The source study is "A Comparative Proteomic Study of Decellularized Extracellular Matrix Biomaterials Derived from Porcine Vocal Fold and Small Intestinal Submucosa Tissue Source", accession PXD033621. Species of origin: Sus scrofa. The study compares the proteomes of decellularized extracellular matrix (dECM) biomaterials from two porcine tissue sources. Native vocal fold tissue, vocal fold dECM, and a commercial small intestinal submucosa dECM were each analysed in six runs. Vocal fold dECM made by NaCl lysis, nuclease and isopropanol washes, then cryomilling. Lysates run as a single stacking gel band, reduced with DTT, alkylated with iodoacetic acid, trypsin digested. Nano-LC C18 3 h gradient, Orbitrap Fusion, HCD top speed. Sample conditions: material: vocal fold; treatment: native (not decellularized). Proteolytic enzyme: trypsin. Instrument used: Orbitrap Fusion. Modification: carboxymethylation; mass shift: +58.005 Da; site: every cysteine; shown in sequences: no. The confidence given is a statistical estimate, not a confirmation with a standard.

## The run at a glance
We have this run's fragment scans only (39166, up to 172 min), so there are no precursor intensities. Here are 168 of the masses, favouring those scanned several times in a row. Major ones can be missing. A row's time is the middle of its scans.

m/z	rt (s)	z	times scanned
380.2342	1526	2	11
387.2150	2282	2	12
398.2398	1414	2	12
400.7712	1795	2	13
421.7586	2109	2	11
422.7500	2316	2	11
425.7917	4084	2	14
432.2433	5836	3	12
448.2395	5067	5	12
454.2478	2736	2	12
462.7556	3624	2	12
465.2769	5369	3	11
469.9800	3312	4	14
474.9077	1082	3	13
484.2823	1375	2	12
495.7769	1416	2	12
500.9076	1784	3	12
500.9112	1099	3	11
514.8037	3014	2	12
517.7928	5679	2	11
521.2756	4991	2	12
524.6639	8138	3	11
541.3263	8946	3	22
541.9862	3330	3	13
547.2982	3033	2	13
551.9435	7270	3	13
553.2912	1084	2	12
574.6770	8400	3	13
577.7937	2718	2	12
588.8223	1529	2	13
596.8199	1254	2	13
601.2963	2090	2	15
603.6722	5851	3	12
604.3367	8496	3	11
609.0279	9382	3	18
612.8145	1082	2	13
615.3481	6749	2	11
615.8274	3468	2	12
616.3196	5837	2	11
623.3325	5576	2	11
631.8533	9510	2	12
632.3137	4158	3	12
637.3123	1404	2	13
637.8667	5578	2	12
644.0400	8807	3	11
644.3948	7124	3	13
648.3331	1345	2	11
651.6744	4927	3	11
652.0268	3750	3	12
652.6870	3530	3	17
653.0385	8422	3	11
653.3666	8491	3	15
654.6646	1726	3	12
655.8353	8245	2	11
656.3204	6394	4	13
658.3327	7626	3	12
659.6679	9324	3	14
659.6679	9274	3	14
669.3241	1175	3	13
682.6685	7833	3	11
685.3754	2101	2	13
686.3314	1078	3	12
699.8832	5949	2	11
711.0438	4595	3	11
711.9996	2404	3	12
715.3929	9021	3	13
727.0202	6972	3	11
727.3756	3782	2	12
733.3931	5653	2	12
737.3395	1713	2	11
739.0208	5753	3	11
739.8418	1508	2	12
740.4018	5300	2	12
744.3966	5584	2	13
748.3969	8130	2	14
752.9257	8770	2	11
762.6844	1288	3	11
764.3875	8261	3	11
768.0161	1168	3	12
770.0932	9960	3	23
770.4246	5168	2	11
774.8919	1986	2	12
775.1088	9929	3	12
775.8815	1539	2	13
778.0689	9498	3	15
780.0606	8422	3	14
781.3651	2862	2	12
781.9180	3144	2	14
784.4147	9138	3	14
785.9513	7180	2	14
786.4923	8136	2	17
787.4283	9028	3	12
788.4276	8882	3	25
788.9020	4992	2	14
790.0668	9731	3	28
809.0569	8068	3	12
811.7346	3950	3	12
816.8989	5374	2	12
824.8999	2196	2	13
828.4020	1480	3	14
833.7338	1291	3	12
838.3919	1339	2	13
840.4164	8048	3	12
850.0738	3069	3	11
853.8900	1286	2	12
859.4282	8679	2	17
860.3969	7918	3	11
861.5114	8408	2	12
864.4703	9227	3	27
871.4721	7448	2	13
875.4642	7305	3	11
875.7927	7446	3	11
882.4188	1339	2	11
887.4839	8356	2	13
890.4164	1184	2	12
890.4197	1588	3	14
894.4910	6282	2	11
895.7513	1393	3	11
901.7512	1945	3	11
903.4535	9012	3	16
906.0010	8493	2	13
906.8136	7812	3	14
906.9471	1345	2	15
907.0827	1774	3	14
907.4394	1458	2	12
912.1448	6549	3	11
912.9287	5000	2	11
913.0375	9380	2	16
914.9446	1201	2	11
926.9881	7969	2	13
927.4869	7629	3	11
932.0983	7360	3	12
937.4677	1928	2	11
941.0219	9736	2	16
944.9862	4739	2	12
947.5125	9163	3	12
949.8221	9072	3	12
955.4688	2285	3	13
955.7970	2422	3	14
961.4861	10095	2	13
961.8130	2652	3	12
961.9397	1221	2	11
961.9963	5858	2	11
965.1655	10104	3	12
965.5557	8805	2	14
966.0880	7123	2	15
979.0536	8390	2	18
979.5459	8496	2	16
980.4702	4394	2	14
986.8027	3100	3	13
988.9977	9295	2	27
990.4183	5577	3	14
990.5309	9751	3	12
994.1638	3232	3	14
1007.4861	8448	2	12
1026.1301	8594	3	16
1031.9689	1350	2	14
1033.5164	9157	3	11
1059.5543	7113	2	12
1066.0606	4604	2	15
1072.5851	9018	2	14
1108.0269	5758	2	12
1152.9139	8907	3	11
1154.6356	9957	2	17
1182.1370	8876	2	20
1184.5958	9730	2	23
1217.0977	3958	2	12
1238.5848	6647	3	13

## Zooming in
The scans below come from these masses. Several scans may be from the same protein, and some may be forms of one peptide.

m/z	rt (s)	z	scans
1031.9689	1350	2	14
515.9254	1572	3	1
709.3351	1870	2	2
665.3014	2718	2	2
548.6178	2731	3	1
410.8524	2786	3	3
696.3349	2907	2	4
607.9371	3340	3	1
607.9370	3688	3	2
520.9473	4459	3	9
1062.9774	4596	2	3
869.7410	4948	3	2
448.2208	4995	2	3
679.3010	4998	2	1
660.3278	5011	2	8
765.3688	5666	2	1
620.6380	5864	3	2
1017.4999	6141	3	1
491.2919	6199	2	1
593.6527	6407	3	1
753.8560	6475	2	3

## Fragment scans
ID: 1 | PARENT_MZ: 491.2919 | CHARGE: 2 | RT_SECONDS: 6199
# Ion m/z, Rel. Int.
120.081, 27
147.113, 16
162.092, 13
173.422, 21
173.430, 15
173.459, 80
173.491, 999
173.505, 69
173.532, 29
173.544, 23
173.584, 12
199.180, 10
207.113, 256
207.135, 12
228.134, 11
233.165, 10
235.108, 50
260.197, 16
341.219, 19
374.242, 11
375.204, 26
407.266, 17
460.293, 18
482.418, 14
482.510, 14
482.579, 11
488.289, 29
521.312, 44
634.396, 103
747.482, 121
Likeliest peptide: SFILNFIK, very strong, 99%
From: Vitamin K-dependent protein C (PROC, Q9GLP2)
Explained peaks: 120.081 [immonium F], 147.113 [y1], 207.113 [a2], 235.108 [b2], 260.197 [y2], 341.219 [int(ILN)], 374.242 [y6(2+)], 375.204 [int(LNF)], 407.266 [y3], 488.289 [int(FILN)], 521.312 [y4], 634.396 [y5], 747.482 [y6]

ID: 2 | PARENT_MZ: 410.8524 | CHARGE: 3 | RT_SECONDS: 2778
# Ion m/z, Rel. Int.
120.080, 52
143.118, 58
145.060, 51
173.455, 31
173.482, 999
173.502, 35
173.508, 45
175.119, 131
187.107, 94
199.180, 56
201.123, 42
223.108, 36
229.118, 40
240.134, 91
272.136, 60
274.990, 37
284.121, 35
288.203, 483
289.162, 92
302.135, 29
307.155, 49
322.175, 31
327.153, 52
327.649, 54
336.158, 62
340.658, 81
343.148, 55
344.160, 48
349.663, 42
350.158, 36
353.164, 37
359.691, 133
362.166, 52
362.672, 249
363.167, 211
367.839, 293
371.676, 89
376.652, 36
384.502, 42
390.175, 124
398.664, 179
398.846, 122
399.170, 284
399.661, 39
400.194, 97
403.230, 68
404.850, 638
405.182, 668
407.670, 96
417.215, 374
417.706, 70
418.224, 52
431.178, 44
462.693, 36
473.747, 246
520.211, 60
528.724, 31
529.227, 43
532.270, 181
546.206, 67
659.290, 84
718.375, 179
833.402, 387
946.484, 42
Likeliest peptide: unassigned

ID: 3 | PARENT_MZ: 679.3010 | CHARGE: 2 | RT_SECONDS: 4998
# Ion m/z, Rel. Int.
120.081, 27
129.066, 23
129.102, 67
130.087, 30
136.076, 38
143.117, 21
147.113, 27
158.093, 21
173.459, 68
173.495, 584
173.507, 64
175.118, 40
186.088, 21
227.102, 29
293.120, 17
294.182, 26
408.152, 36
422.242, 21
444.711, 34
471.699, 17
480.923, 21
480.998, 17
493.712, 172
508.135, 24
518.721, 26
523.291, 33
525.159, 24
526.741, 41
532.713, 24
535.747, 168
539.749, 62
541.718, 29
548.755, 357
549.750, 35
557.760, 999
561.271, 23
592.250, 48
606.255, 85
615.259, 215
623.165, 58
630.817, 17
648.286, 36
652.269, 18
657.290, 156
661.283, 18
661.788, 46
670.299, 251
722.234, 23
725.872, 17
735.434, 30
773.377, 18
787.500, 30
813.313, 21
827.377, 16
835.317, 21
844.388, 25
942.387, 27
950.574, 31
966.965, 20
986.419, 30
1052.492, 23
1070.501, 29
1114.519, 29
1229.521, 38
Likeliest peptide: GADPEDVITGAFK plus a calcium ion in place of two protons (+37.947 Da), site not determined, strong, 90%
From: HUMMLC2B (HUMMLC2B, A1XQT5)
Explained peaks: 120.081 [immonium F], 129.066 [b2], 129.102 [y1-H2O], 130.087 [y1-NH3], 147.113 [y1], 294.182 [y2], 422.242 [y4], 508.135 [b5], 523.291 [y5], 548.755 [y10-H2O(2+)], 557.760 [y10(2+)], 623.165 [b6], 670.299 [precursor-H2O(2+)], 722.234 [b7], 735.434 [y7], 835.317 [b8], 1114.519 [y10], 1229.521 [y11]

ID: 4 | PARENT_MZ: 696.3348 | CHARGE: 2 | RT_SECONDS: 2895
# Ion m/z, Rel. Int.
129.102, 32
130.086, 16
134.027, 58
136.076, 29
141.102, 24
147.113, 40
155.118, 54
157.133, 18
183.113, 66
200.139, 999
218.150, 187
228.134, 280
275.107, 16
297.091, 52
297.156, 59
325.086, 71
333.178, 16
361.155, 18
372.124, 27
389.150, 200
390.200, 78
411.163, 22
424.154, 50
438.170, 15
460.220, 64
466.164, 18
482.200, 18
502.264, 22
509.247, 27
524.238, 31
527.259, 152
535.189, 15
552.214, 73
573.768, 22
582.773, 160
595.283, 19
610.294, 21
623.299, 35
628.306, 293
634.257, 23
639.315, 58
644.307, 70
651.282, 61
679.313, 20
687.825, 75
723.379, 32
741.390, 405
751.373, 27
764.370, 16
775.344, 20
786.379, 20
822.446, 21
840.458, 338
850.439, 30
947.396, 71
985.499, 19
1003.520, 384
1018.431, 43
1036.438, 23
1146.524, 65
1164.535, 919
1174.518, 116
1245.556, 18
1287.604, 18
Likeliest peptide: NICYVITHGDAK, very strong, 99%
From: HUMMLC2B (HUMMLC2B, A1XQT5)
Explained peaks: 129.102 [y1-H2O], 130.086 [y1-NH3], 136.076 [immonium Y], 147.113 [y1], 200.139 [a2], 218.150 [y2], 228.134 [b2], 275.107 [int(IC)], 297.091 [int(CY-CO)], 325.086 [int(CY)], 333.178 [y3], 361.155 [a3], 372.124 [b3-NH3], 389.150 [b3], 390.200 [y4], 411.163 [int(THGD)], 424.154 [int(CYV)], 438.170 [int(ICY)], 502.264 [y9(2+)], 509.247 [y5-H2O], 527.259 [y5], 535.189 [b4-NH3], 552.214 [b4], 573.768 [y10-H2O(2+)], 582.773 [y10(2+)], 610.294 [y6-H2O], 628.306 [y6], 634.257 [b5-NH3], 639.315 [y11(2+)], 651.282 [b5], 687.825 [precursor-NH3(2+)], 723.379 [y7-H2O], 741.390 [y7], 764.370 [b6], 822.446 [y8-H2O], 840.458 [y8], 1003.520 [y9], 1146.524 [y10-H2O], 1164.535 [y10], 1174.518 [b10], 1245.556 [b11]

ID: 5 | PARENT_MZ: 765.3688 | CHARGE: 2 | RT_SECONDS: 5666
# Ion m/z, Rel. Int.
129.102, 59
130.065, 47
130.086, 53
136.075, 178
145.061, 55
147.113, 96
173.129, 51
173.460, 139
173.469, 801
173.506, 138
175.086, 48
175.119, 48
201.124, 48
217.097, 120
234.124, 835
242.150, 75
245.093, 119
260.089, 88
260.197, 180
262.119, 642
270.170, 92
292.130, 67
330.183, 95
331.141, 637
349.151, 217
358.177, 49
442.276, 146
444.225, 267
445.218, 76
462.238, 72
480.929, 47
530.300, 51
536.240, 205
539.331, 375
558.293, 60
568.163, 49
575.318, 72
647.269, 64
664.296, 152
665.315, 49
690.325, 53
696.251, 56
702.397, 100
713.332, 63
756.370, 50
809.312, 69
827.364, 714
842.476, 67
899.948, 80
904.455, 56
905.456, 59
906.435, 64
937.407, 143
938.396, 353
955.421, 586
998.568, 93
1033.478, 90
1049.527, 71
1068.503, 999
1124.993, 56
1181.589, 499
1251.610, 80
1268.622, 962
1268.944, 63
Likeliest peptide: NFSLLQYQCDLK, very strong, 99%
From: Nebulin isoform 3 (A0A481BBQ7)
Explained peaks: 129.102 [y1-H2O], 130.086 [y1-NH3], 136.075 [immonium Y], 147.113 [y1], 173.129 [int(SL-CO)], 201.124 [int(SL)], 234.124 [a2], 242.150 [int(LQ)], 245.093 [b2-NH3], 260.197 [y2], 262.119 [b2], 292.130 [int(QY)], 331.141 [b3-H2O], 349.151 [b3], 444.225 [b4-H2O], 462.238 [b4], 536.240 [y4], 558.293 [b5-NH3], 575.318 [b5], 647.269 [y5-NH3], 664.296 [y5], 756.370 [precursor-H2O(2+)], 827.364 [y6], 937.407 [y7-H2O], 938.396 [y7-NH3], 955.421 [y7], 1068.503 [y8], 1181.589 [y9], 1268.622 [y10]

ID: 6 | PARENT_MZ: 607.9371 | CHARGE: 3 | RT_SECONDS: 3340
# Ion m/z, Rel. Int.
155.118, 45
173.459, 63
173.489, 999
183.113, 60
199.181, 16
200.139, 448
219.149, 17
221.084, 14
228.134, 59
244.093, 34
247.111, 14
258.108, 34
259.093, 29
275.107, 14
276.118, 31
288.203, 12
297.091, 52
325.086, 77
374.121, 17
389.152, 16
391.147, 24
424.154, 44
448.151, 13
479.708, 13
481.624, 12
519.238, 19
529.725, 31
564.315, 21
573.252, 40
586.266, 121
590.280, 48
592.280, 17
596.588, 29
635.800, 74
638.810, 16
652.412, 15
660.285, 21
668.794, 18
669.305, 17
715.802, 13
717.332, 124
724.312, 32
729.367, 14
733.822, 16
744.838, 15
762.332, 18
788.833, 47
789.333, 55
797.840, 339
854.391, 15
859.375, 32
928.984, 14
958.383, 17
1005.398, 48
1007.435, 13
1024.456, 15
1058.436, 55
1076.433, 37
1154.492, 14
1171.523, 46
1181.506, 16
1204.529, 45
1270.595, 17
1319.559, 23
Likeliest peptide: unidentified

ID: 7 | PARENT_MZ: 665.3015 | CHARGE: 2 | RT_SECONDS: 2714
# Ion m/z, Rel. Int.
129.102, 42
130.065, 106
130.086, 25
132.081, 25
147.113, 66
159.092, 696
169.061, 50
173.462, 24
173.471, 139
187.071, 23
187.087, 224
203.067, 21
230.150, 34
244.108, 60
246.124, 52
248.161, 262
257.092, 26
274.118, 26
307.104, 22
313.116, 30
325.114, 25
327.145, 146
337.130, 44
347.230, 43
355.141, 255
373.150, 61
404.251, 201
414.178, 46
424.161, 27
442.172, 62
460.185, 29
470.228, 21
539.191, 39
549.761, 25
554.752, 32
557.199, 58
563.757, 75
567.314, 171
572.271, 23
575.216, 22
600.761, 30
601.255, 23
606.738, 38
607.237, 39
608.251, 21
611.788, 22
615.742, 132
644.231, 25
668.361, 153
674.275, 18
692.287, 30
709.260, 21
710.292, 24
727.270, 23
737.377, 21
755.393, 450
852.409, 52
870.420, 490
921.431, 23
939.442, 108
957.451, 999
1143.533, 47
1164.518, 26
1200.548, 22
Likeliest peptide: EGWSDSTYGVTK, very strong, 99%
From: Carbonyl reductase [NADPH] 1 (CBR1, Q28960)
Explained peaks: 129.102 [y1-H2O], 130.086 [y1-NH3], 147.113 [y1], 159.092 [immonium W], 169.061 [b2-H2O], 187.071 [b2], 203.067 [int(SD)], 230.150 [y2-H2O], 244.108 [int(GW)], 246.124 [int(WS-CO)], 248.161 [y2], 274.118 [int(WS)], 347.230 [y3], 355.141 [b3-H2O], 373.150 [b3], 404.251 [y4], 442.172 [b4-H2O], 460.185 [b4], 470.228 [y9-H2O(2+)], 557.199 [b5-H2O], 563.757 [y10-NH3(2+)], 567.314 [y5], 572.271 [y10(2+)], 575.216 [b5], 644.231 [b6-H2O], 668.361 [y6], 737.377 [y7-H2O], 755.393 [y7], 852.409 [y8-H2O], 870.420 [y8], 939.442 [y9-H2O], 957.451 [y9], 1143.533 [y10], 1200.548 [y11]

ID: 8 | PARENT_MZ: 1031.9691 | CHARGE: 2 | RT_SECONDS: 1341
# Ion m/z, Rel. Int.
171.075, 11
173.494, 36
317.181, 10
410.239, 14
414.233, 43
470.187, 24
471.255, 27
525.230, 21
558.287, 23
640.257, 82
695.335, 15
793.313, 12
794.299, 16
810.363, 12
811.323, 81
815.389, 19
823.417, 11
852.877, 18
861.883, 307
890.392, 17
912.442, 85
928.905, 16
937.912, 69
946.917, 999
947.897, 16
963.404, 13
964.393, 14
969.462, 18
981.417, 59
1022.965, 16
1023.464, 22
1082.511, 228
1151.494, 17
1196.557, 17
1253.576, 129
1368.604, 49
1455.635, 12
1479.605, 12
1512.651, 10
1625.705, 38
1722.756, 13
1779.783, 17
Likeliest peptide: unknown

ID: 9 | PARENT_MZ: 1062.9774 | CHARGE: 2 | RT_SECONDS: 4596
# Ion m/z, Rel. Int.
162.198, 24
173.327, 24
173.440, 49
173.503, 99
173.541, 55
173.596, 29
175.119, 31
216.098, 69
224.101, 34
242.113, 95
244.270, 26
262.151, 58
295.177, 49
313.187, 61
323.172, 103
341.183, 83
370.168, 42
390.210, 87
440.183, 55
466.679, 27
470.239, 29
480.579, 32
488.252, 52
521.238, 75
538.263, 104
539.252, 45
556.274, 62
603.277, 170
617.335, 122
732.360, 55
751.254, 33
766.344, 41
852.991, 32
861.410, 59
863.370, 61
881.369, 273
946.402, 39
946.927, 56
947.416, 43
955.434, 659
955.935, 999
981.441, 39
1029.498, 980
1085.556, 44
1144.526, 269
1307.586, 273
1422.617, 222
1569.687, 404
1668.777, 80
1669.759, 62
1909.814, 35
Likeliest peptide: TNPGSVFDYDPAEDNIQSR, very strong, 99%
From: Nebulin isoform 3 (A0A481BBQ7)
Explained peaks: 175.119 [y1], 216.098 [b2], 224.101 [int(PGS-H2O)], 242.113 [int(PGS)], 262.151 [y2], 341.183 [int(PGSV)], 370.168 [b4], 390.210 [y3], 440.183 [b5-NH3], 488.252 [int(PGSVF)], 538.263 [b6-H2O], 539.252 [b6-NH3], 556.274 [b6], 603.277 [int(PGSVFD)], 617.335 [y5], 732.360 [y6], 861.410 [y7], 946.927 [y17-NH3(2+)], 955.434 [y17(2+)], 955.935 [y17(2+) isotope], 981.441 [b9], 1029.498 [y9], 1144.526 [y10], 1307.586 [y11], 1422.617 [y12], 1569.687 [y13]

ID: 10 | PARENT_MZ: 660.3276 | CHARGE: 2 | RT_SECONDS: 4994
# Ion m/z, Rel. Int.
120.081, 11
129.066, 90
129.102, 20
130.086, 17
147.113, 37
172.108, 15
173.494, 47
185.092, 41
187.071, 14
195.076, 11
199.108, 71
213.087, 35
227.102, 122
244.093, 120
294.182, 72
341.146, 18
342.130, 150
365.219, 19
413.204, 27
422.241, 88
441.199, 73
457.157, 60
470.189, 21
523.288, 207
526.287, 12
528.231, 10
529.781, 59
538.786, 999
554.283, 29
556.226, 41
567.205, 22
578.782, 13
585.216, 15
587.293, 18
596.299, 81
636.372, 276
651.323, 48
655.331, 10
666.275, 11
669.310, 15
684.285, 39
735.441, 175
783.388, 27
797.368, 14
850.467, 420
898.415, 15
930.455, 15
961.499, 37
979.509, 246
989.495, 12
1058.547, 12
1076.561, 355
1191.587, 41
Relative to scan 3, the neutral mass is about 37.95 Da lighter. Shared peaks include that scan's b2, y1, y2, y4, y5 and y7. Moved by the same mass: scan 3's b5 to 470.189, b6 to 585.216, b7 to 684.285, b8 to 797.368, y10 to 1076.561.
Likeliest peptide: GADPEDVITGAFK, very strong, 99%
From: HUMMLC2B (HUMMLC2B, A1XQT5)
Explained peaks: 120.081 [immonium F], 129.066 [b2], 129.102 [y1-H2O], 130.086 [y1-NH3], 147.113 [y1], 185.092 [int(DP-CO)], 187.071 [int(AD)], 199.108 [int(PE-CO)], 213.087 [int(DP)], 227.102 [int(PE)], 244.093 [b3], 294.182 [y2], 341.146 [b4], 342.130 [int(DPE)], 365.219 [y3], 422.241 [y4], 441.199 [int(PEDV)], 457.157 [int(DPED)], 470.189 [b5], 523.288 [y5], 529.781 [y10-H2O(2+)], 538.786 [y10(2+)], 554.283 [int(PEDVI)], 567.205 [b6-H2O], 585.216 [b6], 587.293 [y11-H2O(2+)], 596.299 [y11(2+)], 636.372 [y6], 651.323 [precursor-H2O(2+)], 655.331 [int(PEDVIT)], 666.275 [b7-H2O], 684.285 [b7], 735.441 [y7], 797.368 [b8], 850.467 [y8], 898.415 [b9], 961.499 [y9-H2O], 979.509 [y9], 1058.547 [y10-H2O], 1076.561 [y10], 1191.587 [y11]

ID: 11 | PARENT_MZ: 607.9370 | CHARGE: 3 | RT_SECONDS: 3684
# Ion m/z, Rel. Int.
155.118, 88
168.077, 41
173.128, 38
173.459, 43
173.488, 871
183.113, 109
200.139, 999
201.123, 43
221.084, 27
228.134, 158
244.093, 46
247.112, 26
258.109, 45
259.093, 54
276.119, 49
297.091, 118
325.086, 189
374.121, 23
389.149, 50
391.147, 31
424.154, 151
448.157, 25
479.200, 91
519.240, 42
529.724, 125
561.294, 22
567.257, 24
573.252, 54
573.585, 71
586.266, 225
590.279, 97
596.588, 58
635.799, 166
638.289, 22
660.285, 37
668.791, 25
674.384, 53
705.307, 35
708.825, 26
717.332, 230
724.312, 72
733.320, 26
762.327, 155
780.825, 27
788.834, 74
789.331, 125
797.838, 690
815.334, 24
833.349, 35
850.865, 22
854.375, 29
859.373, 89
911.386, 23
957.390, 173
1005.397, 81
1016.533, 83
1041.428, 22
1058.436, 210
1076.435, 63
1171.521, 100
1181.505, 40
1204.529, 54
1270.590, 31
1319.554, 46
Likeliest peptide: unidentified

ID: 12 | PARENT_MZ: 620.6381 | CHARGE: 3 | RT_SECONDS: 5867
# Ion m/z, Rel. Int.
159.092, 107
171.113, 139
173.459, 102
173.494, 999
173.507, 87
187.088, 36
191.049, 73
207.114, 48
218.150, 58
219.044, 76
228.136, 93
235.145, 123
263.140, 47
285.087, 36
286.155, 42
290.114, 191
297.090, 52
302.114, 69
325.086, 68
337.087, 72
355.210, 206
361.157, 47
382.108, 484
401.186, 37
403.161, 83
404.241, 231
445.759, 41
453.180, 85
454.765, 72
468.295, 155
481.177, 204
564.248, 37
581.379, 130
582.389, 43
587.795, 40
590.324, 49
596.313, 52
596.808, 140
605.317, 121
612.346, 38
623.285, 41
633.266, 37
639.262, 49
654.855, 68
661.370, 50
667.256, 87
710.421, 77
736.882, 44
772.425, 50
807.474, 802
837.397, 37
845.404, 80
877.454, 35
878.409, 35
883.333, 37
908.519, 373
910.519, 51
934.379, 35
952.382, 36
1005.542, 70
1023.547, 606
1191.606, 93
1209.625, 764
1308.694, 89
Likeliest peptide: GIGCYVWDTPEILHAK, very strong, 99%
From: Nebulin isoform 3 (A0A481BBQ7)
Explained peaks: 159.092 [immonium W], 171.113 [b2], 191.049 [int(GC-CO)], 218.150 [y2], 219.044 [int(GC)], 228.136 [b3], 235.145 [int(YV-CO)], 263.140 [int(YV)], 286.155 [int(VW)], 297.090 [int(CY-CO)], 302.114 [int(WD)], 325.086 [int(CY)], 355.210 [y3], 382.108 [int(GCY)], 403.161 [int(WDT)], 404.241 [y7(2+)], 445.759 [y8-H2O(2+)], 454.765 [y8(2+)], 468.295 [y4], 481.177 [int(GCYV)], 564.248 [int(YVWD)], 581.379 [y5], 596.313 [y10-H2O(2+)], 596.808 [y10-NH3(2+)], 605.317 [y10(2+)], 633.266 [b6-H2O], 654.855 [y11(2+)], 661.370 [int(PEILHA)], 710.421 [y6], 807.474 [y7], 845.404 [y14(2+)], 908.519 [y8], 934.379 [b8-H2O], 952.382 [b8], 1005.542 [y9-H2O], 1023.547 [y9], 1191.606 [y10-H2O], 1209.625 [y10], 1308.694 [y11]

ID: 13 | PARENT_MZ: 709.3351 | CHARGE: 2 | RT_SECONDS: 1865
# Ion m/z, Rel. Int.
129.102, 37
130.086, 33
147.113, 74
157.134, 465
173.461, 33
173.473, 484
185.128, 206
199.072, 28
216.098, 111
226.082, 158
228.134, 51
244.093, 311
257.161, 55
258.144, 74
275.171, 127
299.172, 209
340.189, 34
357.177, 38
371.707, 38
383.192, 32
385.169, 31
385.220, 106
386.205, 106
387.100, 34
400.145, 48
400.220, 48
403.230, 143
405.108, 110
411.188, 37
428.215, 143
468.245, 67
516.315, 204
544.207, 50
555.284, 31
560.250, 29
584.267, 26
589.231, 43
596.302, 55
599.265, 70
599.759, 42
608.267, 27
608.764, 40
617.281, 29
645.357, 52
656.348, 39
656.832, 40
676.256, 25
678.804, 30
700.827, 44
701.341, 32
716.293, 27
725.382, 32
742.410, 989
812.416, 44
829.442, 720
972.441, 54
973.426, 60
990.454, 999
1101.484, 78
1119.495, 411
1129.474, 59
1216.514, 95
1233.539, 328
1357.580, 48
Likeliest peptide: ALNECSPELQQK, very strong, 99%
From: Carbonyl reductase [NADPH] 1 (CBR1, Q28960)
Explained peaks: 129.102 [y1-H2O], 130.086 [y1-NH3], 147.113 [y1], 157.134 [a2], 185.128 [b2], 216.098 [int(NE-CO)], 226.082 [int(NE-H2O)], 228.134 [int(LN)], 244.093 [int(NE)], 257.161 [y2-H2O], 258.144 [y2-NH3], 275.171 [y2], 299.172 [b3], 340.189 [int(PEL)], 357.177 [int(LNE)], 371.707 [y6(2+)], 385.220 [y3-H2O], 386.205 [y3-NH3], 387.100 [int(NEC-H2O)], 400.220 [a4], 403.230 [y3], 405.108 [int(NEC)], 411.188 [b4-NH3], 428.215 [b4], 468.245 [int(PELQ)], 516.315 [y4], 560.250 [y9(2+)], 589.231 [b5], 596.302 [int(PELQQ)], 608.267 [y10-H2O(2+)], 608.764 [y10-NH3(2+)], 617.281 [y10(2+)], 645.357 [y5], 676.256 [b6], 700.827 [precursor-NH3(2+)], 725.382 [y6-NH3], 742.410 [y6], 812.416 [y7-NH3], 829.442 [y7], 972.441 [y8-H2O], 973.426 [y8-NH3], 990.454 [y8], 1101.484 [y9-H2O], 1119.495 [y9], 1216.514 [y10-NH3], 1233.539 [y10]

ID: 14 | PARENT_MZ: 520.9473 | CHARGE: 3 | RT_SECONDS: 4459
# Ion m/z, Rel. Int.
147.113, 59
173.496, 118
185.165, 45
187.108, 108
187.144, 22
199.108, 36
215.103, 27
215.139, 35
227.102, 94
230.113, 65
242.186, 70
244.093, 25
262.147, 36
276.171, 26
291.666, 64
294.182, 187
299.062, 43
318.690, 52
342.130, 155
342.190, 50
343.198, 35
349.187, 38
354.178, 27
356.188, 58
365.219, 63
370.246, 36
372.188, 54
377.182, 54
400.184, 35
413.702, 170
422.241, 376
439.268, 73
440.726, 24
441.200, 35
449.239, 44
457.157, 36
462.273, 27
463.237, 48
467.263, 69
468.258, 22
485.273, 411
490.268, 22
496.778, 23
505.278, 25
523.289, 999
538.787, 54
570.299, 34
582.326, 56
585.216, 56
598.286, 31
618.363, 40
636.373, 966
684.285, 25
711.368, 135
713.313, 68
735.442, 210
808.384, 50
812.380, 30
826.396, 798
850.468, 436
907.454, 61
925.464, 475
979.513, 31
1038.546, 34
Relative to scan 10, the neutral mass is about 241.18 Da heavier. Recurring here: that scan's y3, y4, y5, y6, y7, y8, y9 and y10(2+). Shifted by that mass: that scan's b2 to 370.246 (b4 here), b3 to 485.273 (b5 here), b4 to 582.326 (b6 here), b5 to 711.368 (b7 here), b6 to 826.396 (b8 here).
Likeliest peptide: LKGADPEDVITGAFK, very strong, 99%
From: HUMMLC2B (HUMMLC2B, A1XQT5)
Explained peaks: 147.113 [y1], 187.108 [int(DV-CO)], 187.144 [int(IT-CO)], 199.108 [int(PE-CO)], 215.103 [int(DV)], 215.139 [int(IT)], 227.102 [int(PE)], 230.113 [int(TGA)], 242.186 [b2], 244.093 [int(GAD)], 262.147 [y5(2+)], 276.171 [y2-H2O], 291.666 [b6(2+)], 294.182 [y2], 318.690 [y6(2+)], 342.130 [int(DPE)], 343.198 [int(ITGA)], 356.188 [b7(2+)], 365.219 [y3], 370.246 [b4], 372.188 [int(KGAD)], 377.182 [int(TGAF)], 413.702 [b8(2+)], 422.241 [y4], 441.200 [int(PEDV)], 457.157 [int(DPED)], 463.237 [b9(2+)], 467.263 [b5-H2O], 485.273 [b5], 505.278 [y5-H2O], 523.289 [y5], 538.787 [y10(2+)], 570.299 [b11(2+)], 582.326 [b6], 618.363 [y6-H2O], 636.373 [y6], 711.368 [b7], 735.442 [y7], 808.384 [b8-H2O], 826.396 [b8], 850.468 [y8], 907.454 [b9-H2O], 925.464 [b9], 979.513 [y9], 1038.546 [b10]

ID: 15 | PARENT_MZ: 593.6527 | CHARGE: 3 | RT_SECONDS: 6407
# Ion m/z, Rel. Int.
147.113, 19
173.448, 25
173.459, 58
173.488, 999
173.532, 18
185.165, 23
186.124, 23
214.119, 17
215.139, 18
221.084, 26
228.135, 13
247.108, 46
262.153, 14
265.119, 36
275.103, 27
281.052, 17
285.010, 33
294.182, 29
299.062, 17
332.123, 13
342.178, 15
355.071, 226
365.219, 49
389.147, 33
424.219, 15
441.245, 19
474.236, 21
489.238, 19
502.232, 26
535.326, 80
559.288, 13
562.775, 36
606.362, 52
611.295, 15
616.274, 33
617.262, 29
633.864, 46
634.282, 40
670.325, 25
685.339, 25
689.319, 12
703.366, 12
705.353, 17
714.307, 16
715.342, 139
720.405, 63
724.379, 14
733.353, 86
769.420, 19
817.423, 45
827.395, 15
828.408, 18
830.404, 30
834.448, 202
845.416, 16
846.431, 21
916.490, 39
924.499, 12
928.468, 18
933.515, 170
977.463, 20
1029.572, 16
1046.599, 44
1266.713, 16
Likeliest peptide: EYGGLNVLVNNAGIAFK, very strong, 99%
From: a variant or close relative of Carbonyl reductase [NADPH] 1 (CBR1, Q28960)
Explained peaks: 147.113 [y1], 228.135 [int(GGL)], 265.119 [a2], 275.103 [b2-H2O], 294.182 [y2], 332.123 [b3-H2O], 342.178 [int(GGLN)], 365.219 [y3], 389.147 [b4-H2O], 441.245 [int(LVNN)], 502.232 [b5-H2O], 535.326 [y5], 606.362 [y6], 616.274 [b6-H2O], 617.262 [b6-NH3], 634.282 [b6], 705.353 [a7], 715.342 [b7-H2O], 720.405 [y7], 733.353 [b7], 817.423 [y8-NH3], 834.448 [y8], 846.431 [b8], 916.490 [y9-NH3], 933.515 [y9], 1029.572 [y10-NH3], 1046.599 [y10]

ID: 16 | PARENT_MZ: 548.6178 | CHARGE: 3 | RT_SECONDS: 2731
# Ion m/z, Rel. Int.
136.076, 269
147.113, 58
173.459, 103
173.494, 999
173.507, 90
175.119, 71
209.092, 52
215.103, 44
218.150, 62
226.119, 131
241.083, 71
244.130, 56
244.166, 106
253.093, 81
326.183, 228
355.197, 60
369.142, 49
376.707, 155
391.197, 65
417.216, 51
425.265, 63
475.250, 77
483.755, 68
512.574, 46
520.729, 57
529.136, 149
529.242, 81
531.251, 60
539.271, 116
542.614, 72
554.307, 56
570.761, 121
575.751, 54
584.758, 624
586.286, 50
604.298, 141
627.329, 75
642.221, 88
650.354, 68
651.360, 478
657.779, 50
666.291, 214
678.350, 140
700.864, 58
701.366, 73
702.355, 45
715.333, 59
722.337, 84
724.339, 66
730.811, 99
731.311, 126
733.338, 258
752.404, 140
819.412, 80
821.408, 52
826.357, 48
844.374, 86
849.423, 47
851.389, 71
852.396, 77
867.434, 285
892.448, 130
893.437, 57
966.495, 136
Likeliest peptide: DKFTSVVDTPEHLR, very strong, 99%
From: Nebulin isoform 3 (A0A481BBQ7)
Explained peaks: 175.119 [y1], 226.119 [b2-H2O], 244.130 [b2], 326.183 [y5(2+)], 376.707 [y6(2+)], 391.197 [b3], 425.265 [y3], 483.755 [y8(2+)], 542.614 [precursor-H2O(3+)], 554.307 [y4], 627.329 [y11(2+)], 650.354 [a6], 651.360 [y5], 678.350 [b6], 700.864 [y12(2+)], 701.366 [y12(2+) isotope], 752.404 [y6], 849.423 [y7-H2O], 867.434 [y7], 892.448 [b8], 966.495 [y8]
Likely also present: HDCDLLREQYEEEQEAK, charge 4, m/z 548.99; its peaks: 147.113 [y1], 218.150 [y2], 253.093 [b2], 475.250 [y4], 529.136 [b4], 604.298 [y5], 642.221 [b5], 733.338 [y6]

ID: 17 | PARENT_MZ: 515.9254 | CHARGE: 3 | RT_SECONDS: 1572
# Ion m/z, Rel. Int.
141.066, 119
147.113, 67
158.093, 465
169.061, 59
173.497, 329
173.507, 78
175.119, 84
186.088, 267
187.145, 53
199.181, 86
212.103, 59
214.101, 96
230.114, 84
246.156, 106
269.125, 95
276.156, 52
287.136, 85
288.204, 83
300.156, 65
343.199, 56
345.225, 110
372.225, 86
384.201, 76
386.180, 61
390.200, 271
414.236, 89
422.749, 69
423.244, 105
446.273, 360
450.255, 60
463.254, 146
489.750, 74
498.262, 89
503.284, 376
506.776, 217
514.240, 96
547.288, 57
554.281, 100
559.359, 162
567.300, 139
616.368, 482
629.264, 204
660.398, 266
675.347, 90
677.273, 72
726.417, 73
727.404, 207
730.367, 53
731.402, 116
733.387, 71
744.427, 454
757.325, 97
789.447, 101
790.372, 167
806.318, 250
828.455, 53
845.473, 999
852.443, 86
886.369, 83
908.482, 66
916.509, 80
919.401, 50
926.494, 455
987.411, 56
Likeliest peptide: RNDQDQETITGLR, very strong, 99%
From: Nebulin isoform 3 (A0A481BBQ7)
Explained peaks: 158.093 [y1-NH3], 175.119 [y1], 288.204 [y2], 345.225 [y3], 386.180 [b3], 446.273 [y4], 450.255 [y8-H2O(2+)], 514.240 [b4], 559.359 [y5], 629.264 [b5], 757.325 [b6], 789.447 [y7], 886.369 [b7], 987.411 [b8]
Likely also present: NATQILNEK, charge 2, m/z 515.78; its peaks: 147.113 [y1], 186.088 [b2], 276.156 [y2], 287.136 [b3], 390.200 [y3], 503.284 [y4], 616.368 [y5], 744.427 [y6], 845.473 [y7], 916.509 [y8]

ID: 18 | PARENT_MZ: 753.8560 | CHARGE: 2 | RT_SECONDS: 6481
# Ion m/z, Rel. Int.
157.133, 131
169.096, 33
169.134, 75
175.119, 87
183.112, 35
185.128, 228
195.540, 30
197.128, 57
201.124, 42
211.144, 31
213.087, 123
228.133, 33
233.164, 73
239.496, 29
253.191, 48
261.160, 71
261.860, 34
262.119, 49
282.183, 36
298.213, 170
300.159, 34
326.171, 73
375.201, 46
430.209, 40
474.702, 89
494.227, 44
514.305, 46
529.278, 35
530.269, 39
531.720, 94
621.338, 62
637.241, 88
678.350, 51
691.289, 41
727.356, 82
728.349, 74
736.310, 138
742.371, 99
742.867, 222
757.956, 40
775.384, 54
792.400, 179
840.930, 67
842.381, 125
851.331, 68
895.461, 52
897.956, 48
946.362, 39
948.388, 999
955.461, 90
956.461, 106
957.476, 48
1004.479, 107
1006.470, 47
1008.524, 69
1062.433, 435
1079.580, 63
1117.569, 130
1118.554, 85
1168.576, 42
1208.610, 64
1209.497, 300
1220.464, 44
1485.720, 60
Likeliest peptide: LALFNPDVCWDR, very strong, 99%
From: Cytochrome c oxidase subunit NDUFA4 (A0A4X1TPE6)
Explained peaks: 157.133 [a2], 175.119 [y1], 185.128 [b2], 213.087 [int(PD)], 233.164 [int(LF-CO)], 261.160 [int(LF)], 262.119 [int(FN)], 298.213 [b3], 375.201 [int(LFN)], 474.702 [y7(2+)], 531.720 [y8(2+)], 637.241 [y4], 736.310 [y5], 851.331 [y6], 948.388 [y7], 1062.433 [y8], 1209.497 [y9]

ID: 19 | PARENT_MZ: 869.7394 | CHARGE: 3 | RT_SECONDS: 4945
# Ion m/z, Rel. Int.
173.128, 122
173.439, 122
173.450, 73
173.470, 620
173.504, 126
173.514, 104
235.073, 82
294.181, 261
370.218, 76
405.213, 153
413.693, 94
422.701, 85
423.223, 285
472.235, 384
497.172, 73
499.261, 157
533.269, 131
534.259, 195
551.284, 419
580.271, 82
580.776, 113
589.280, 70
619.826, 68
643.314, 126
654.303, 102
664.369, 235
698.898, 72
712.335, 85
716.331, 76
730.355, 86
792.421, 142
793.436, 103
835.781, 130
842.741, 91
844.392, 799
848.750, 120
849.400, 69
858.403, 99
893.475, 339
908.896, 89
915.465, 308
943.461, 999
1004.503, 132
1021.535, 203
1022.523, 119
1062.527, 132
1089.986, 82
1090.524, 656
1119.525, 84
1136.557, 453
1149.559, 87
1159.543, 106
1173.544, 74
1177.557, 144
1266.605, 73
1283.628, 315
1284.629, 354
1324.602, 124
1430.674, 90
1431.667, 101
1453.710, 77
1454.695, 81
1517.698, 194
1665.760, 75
Likeliest peptide: RAAAEGSSNVFSM(+15.99)FDQTQIQEFK, very strong, 99%
From: HUMMLC2B (HUMMLC2B, A1XQT5)
Explained peaks: 235.073 [int(SM(+15.99))], 294.181 [y2], 370.218 [b4], 405.213 [y3-H2O], 413.693 [b9-H2O(2+)], 422.701 [b9(2+)], 423.223 [y3], 472.235 [b10(2+)], 497.172 [int(SM(+15.99)FD)], 499.261 [b5], 533.269 [y4-H2O], 534.259 [y4-NH3], 551.284 [y4], 580.271 [b12-H2O(2+)], 580.776 [b12-NH3(2+)], 589.280 [b12(2+)], 643.314 [b7], 664.369 [y5], 712.335 [b8-H2O], 730.355 [b8], 792.421 [y6], 844.392 [b9], 893.475 [y7], 915.465 [a10], 943.461 [b10], 1004.503 [y8-NH3], 1021.535 [y8], 1090.524 [b11], 1119.525 [y19(2+)], 1136.557 [y9], 1159.543 [b12-H2O], 1177.557 [b12], 1266.605 [y10-NH3], 1283.628 [y10], 1284.629 [y10 isotope], 1324.602 [b13], 1430.674 [y11], 1431.667 [y11 isotope], 1517.698 [y12]

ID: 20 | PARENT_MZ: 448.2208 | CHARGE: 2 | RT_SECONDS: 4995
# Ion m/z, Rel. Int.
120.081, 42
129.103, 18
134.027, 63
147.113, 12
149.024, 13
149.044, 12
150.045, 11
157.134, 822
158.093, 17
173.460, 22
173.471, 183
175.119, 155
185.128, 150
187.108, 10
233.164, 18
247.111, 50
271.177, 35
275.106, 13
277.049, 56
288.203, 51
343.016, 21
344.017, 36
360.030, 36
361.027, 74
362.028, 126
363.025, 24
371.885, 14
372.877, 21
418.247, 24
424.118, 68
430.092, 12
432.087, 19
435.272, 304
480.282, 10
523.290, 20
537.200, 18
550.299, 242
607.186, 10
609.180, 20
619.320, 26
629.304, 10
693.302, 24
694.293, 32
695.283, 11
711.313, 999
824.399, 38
Likeliest peptide: ALCDFLR, very strong, 99%
From: Carbonyl reductase [NADPH] 1 (CBR1, Q28960)
Explained peaks: 120.081 [immonium F], 157.134 [a2], 158.093 [y1-NH3], 175.119 [y1], 185.128 [b2], 247.111 [int(LC-CO)], 271.177 [y2-NH3], 275.106 [int(LC)], 277.049 [int(CD)], 288.203 [y2], 418.247 [y3-NH3], 424.118 [int(CDF)], 435.272 [y3], 537.200 [int(LCDF)], 550.299 [y4], 693.302 [y5-H2O], 694.293 [y5-NH3], 711.313 [y5], 824.399 [y6]

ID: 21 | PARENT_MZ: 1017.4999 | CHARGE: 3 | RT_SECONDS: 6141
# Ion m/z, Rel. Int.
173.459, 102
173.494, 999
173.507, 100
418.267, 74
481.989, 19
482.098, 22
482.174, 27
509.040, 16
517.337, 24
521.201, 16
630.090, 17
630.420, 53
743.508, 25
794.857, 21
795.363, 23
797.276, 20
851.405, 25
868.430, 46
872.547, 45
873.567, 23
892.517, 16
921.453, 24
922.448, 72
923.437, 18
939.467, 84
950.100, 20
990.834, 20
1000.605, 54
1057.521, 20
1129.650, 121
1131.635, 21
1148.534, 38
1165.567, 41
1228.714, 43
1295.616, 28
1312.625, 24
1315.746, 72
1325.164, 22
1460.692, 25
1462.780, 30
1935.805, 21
Likeliest peptide: QFAAIHAEAPEFM(+15.99)EM(+15.99)SVEQEILVTGIK, very strong, 99%
From: ATP synthase subunit beta (ATP5F1B, K7GLT8)
Explained peaks: 418.267 [y4], 517.337 [y5], 630.420 [y6], 743.508 [y7], 794.857 [b14(2+)], 795.363 [b14(2+) isotope], 851.405 [b8-NH3], 868.430 [b8], 872.547 [y8], 921.453 [b9-H2O], 922.448 [b9-NH3], 939.467 [b9], 1000.605 [y9], 1129.650 [y10], 1148.534 [b11-NH3], 1165.567 [b11], 1228.714 [y11], 1295.616 [b12-NH3], 1312.625 [b12], 1315.746 [y12], 1462.780 [y13]

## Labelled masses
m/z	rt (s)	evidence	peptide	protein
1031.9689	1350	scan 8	unknown	-
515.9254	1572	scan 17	RNDQDQETITGLR	Nebulin isoform 3 (A0A481BBQ7)
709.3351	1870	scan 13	ALNECSPELQQK	CBR1
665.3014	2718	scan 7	EGWSDSTYGVTK	CBR1
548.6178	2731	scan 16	DKFTSVVDTPEHLR	Nebulin isoform 3 (A0A481BBQ7)
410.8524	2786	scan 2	unknown	-
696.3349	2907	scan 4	NICYVITHGDAK	HUMMLC2B
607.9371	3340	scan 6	unknown	-
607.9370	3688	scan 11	unknown	-
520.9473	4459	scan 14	LKGADPEDVITGAFK	HUMMLC2B
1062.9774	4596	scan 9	TNPGSVFDYDPAEDNIQSR	Nebulin isoform 3 (A0A481BBQ7)
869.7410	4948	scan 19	RAAAEGSSNVFSM(+15.99)FDQTQIQEFK	HUMMLC2B
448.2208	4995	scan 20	ALCDFLR	CBR1
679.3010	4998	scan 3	GADPEDVITGAFK with a calcium ion in place of two protons (+37.947 Da); the site is not settled	HUMMLC2B
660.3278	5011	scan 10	GADPEDVITGAFK	HUMMLC2B
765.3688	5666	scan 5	NFSLLQYQCDLK	Nebulin isoform 3 (A0A481BBQ7)
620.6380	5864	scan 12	GIGCYVWDTPEILHAK	Nebulin isoform 3 (A0A481BBQ7)
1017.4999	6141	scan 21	QFAAIHAEAPEFM(+15.99)EM(+15.99)SVEQEILVTGIK	ATP5F1B
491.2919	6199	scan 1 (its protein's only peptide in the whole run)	SFILNFIK	PROC (rests on one peptide)
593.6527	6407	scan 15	EYGGLNVLVNNAGIAFK	a variant or close relative of CBR1
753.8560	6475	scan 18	LALFNPDVCWDR	Cytochrome c oxidase subunit NDUFA4 (A0A4X1TPE6)

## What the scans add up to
- Scans 3, 4, 10, 14 and 19: 4 peptides of HUMMLC2B (HUMMLC2B, A1XQT5). These scans cover residues 9-31, 91-105 and 155-166 of its 169 residues.
- Scans 5, 9, 12, 16 and 17: 5 peptides of Nebulin isoform 3 (A0A481BBQ7). These scans cover residues 4825-4840, 5423-5436, 6086-6097, 6522-6534 and 6538-6556 of its 6704 residues.
- Scans 7, 13, 15 and 20: 4 peptides of Carbonyl reductase [NADPH] 1 (CBR1, Q28960) or of its close relatives.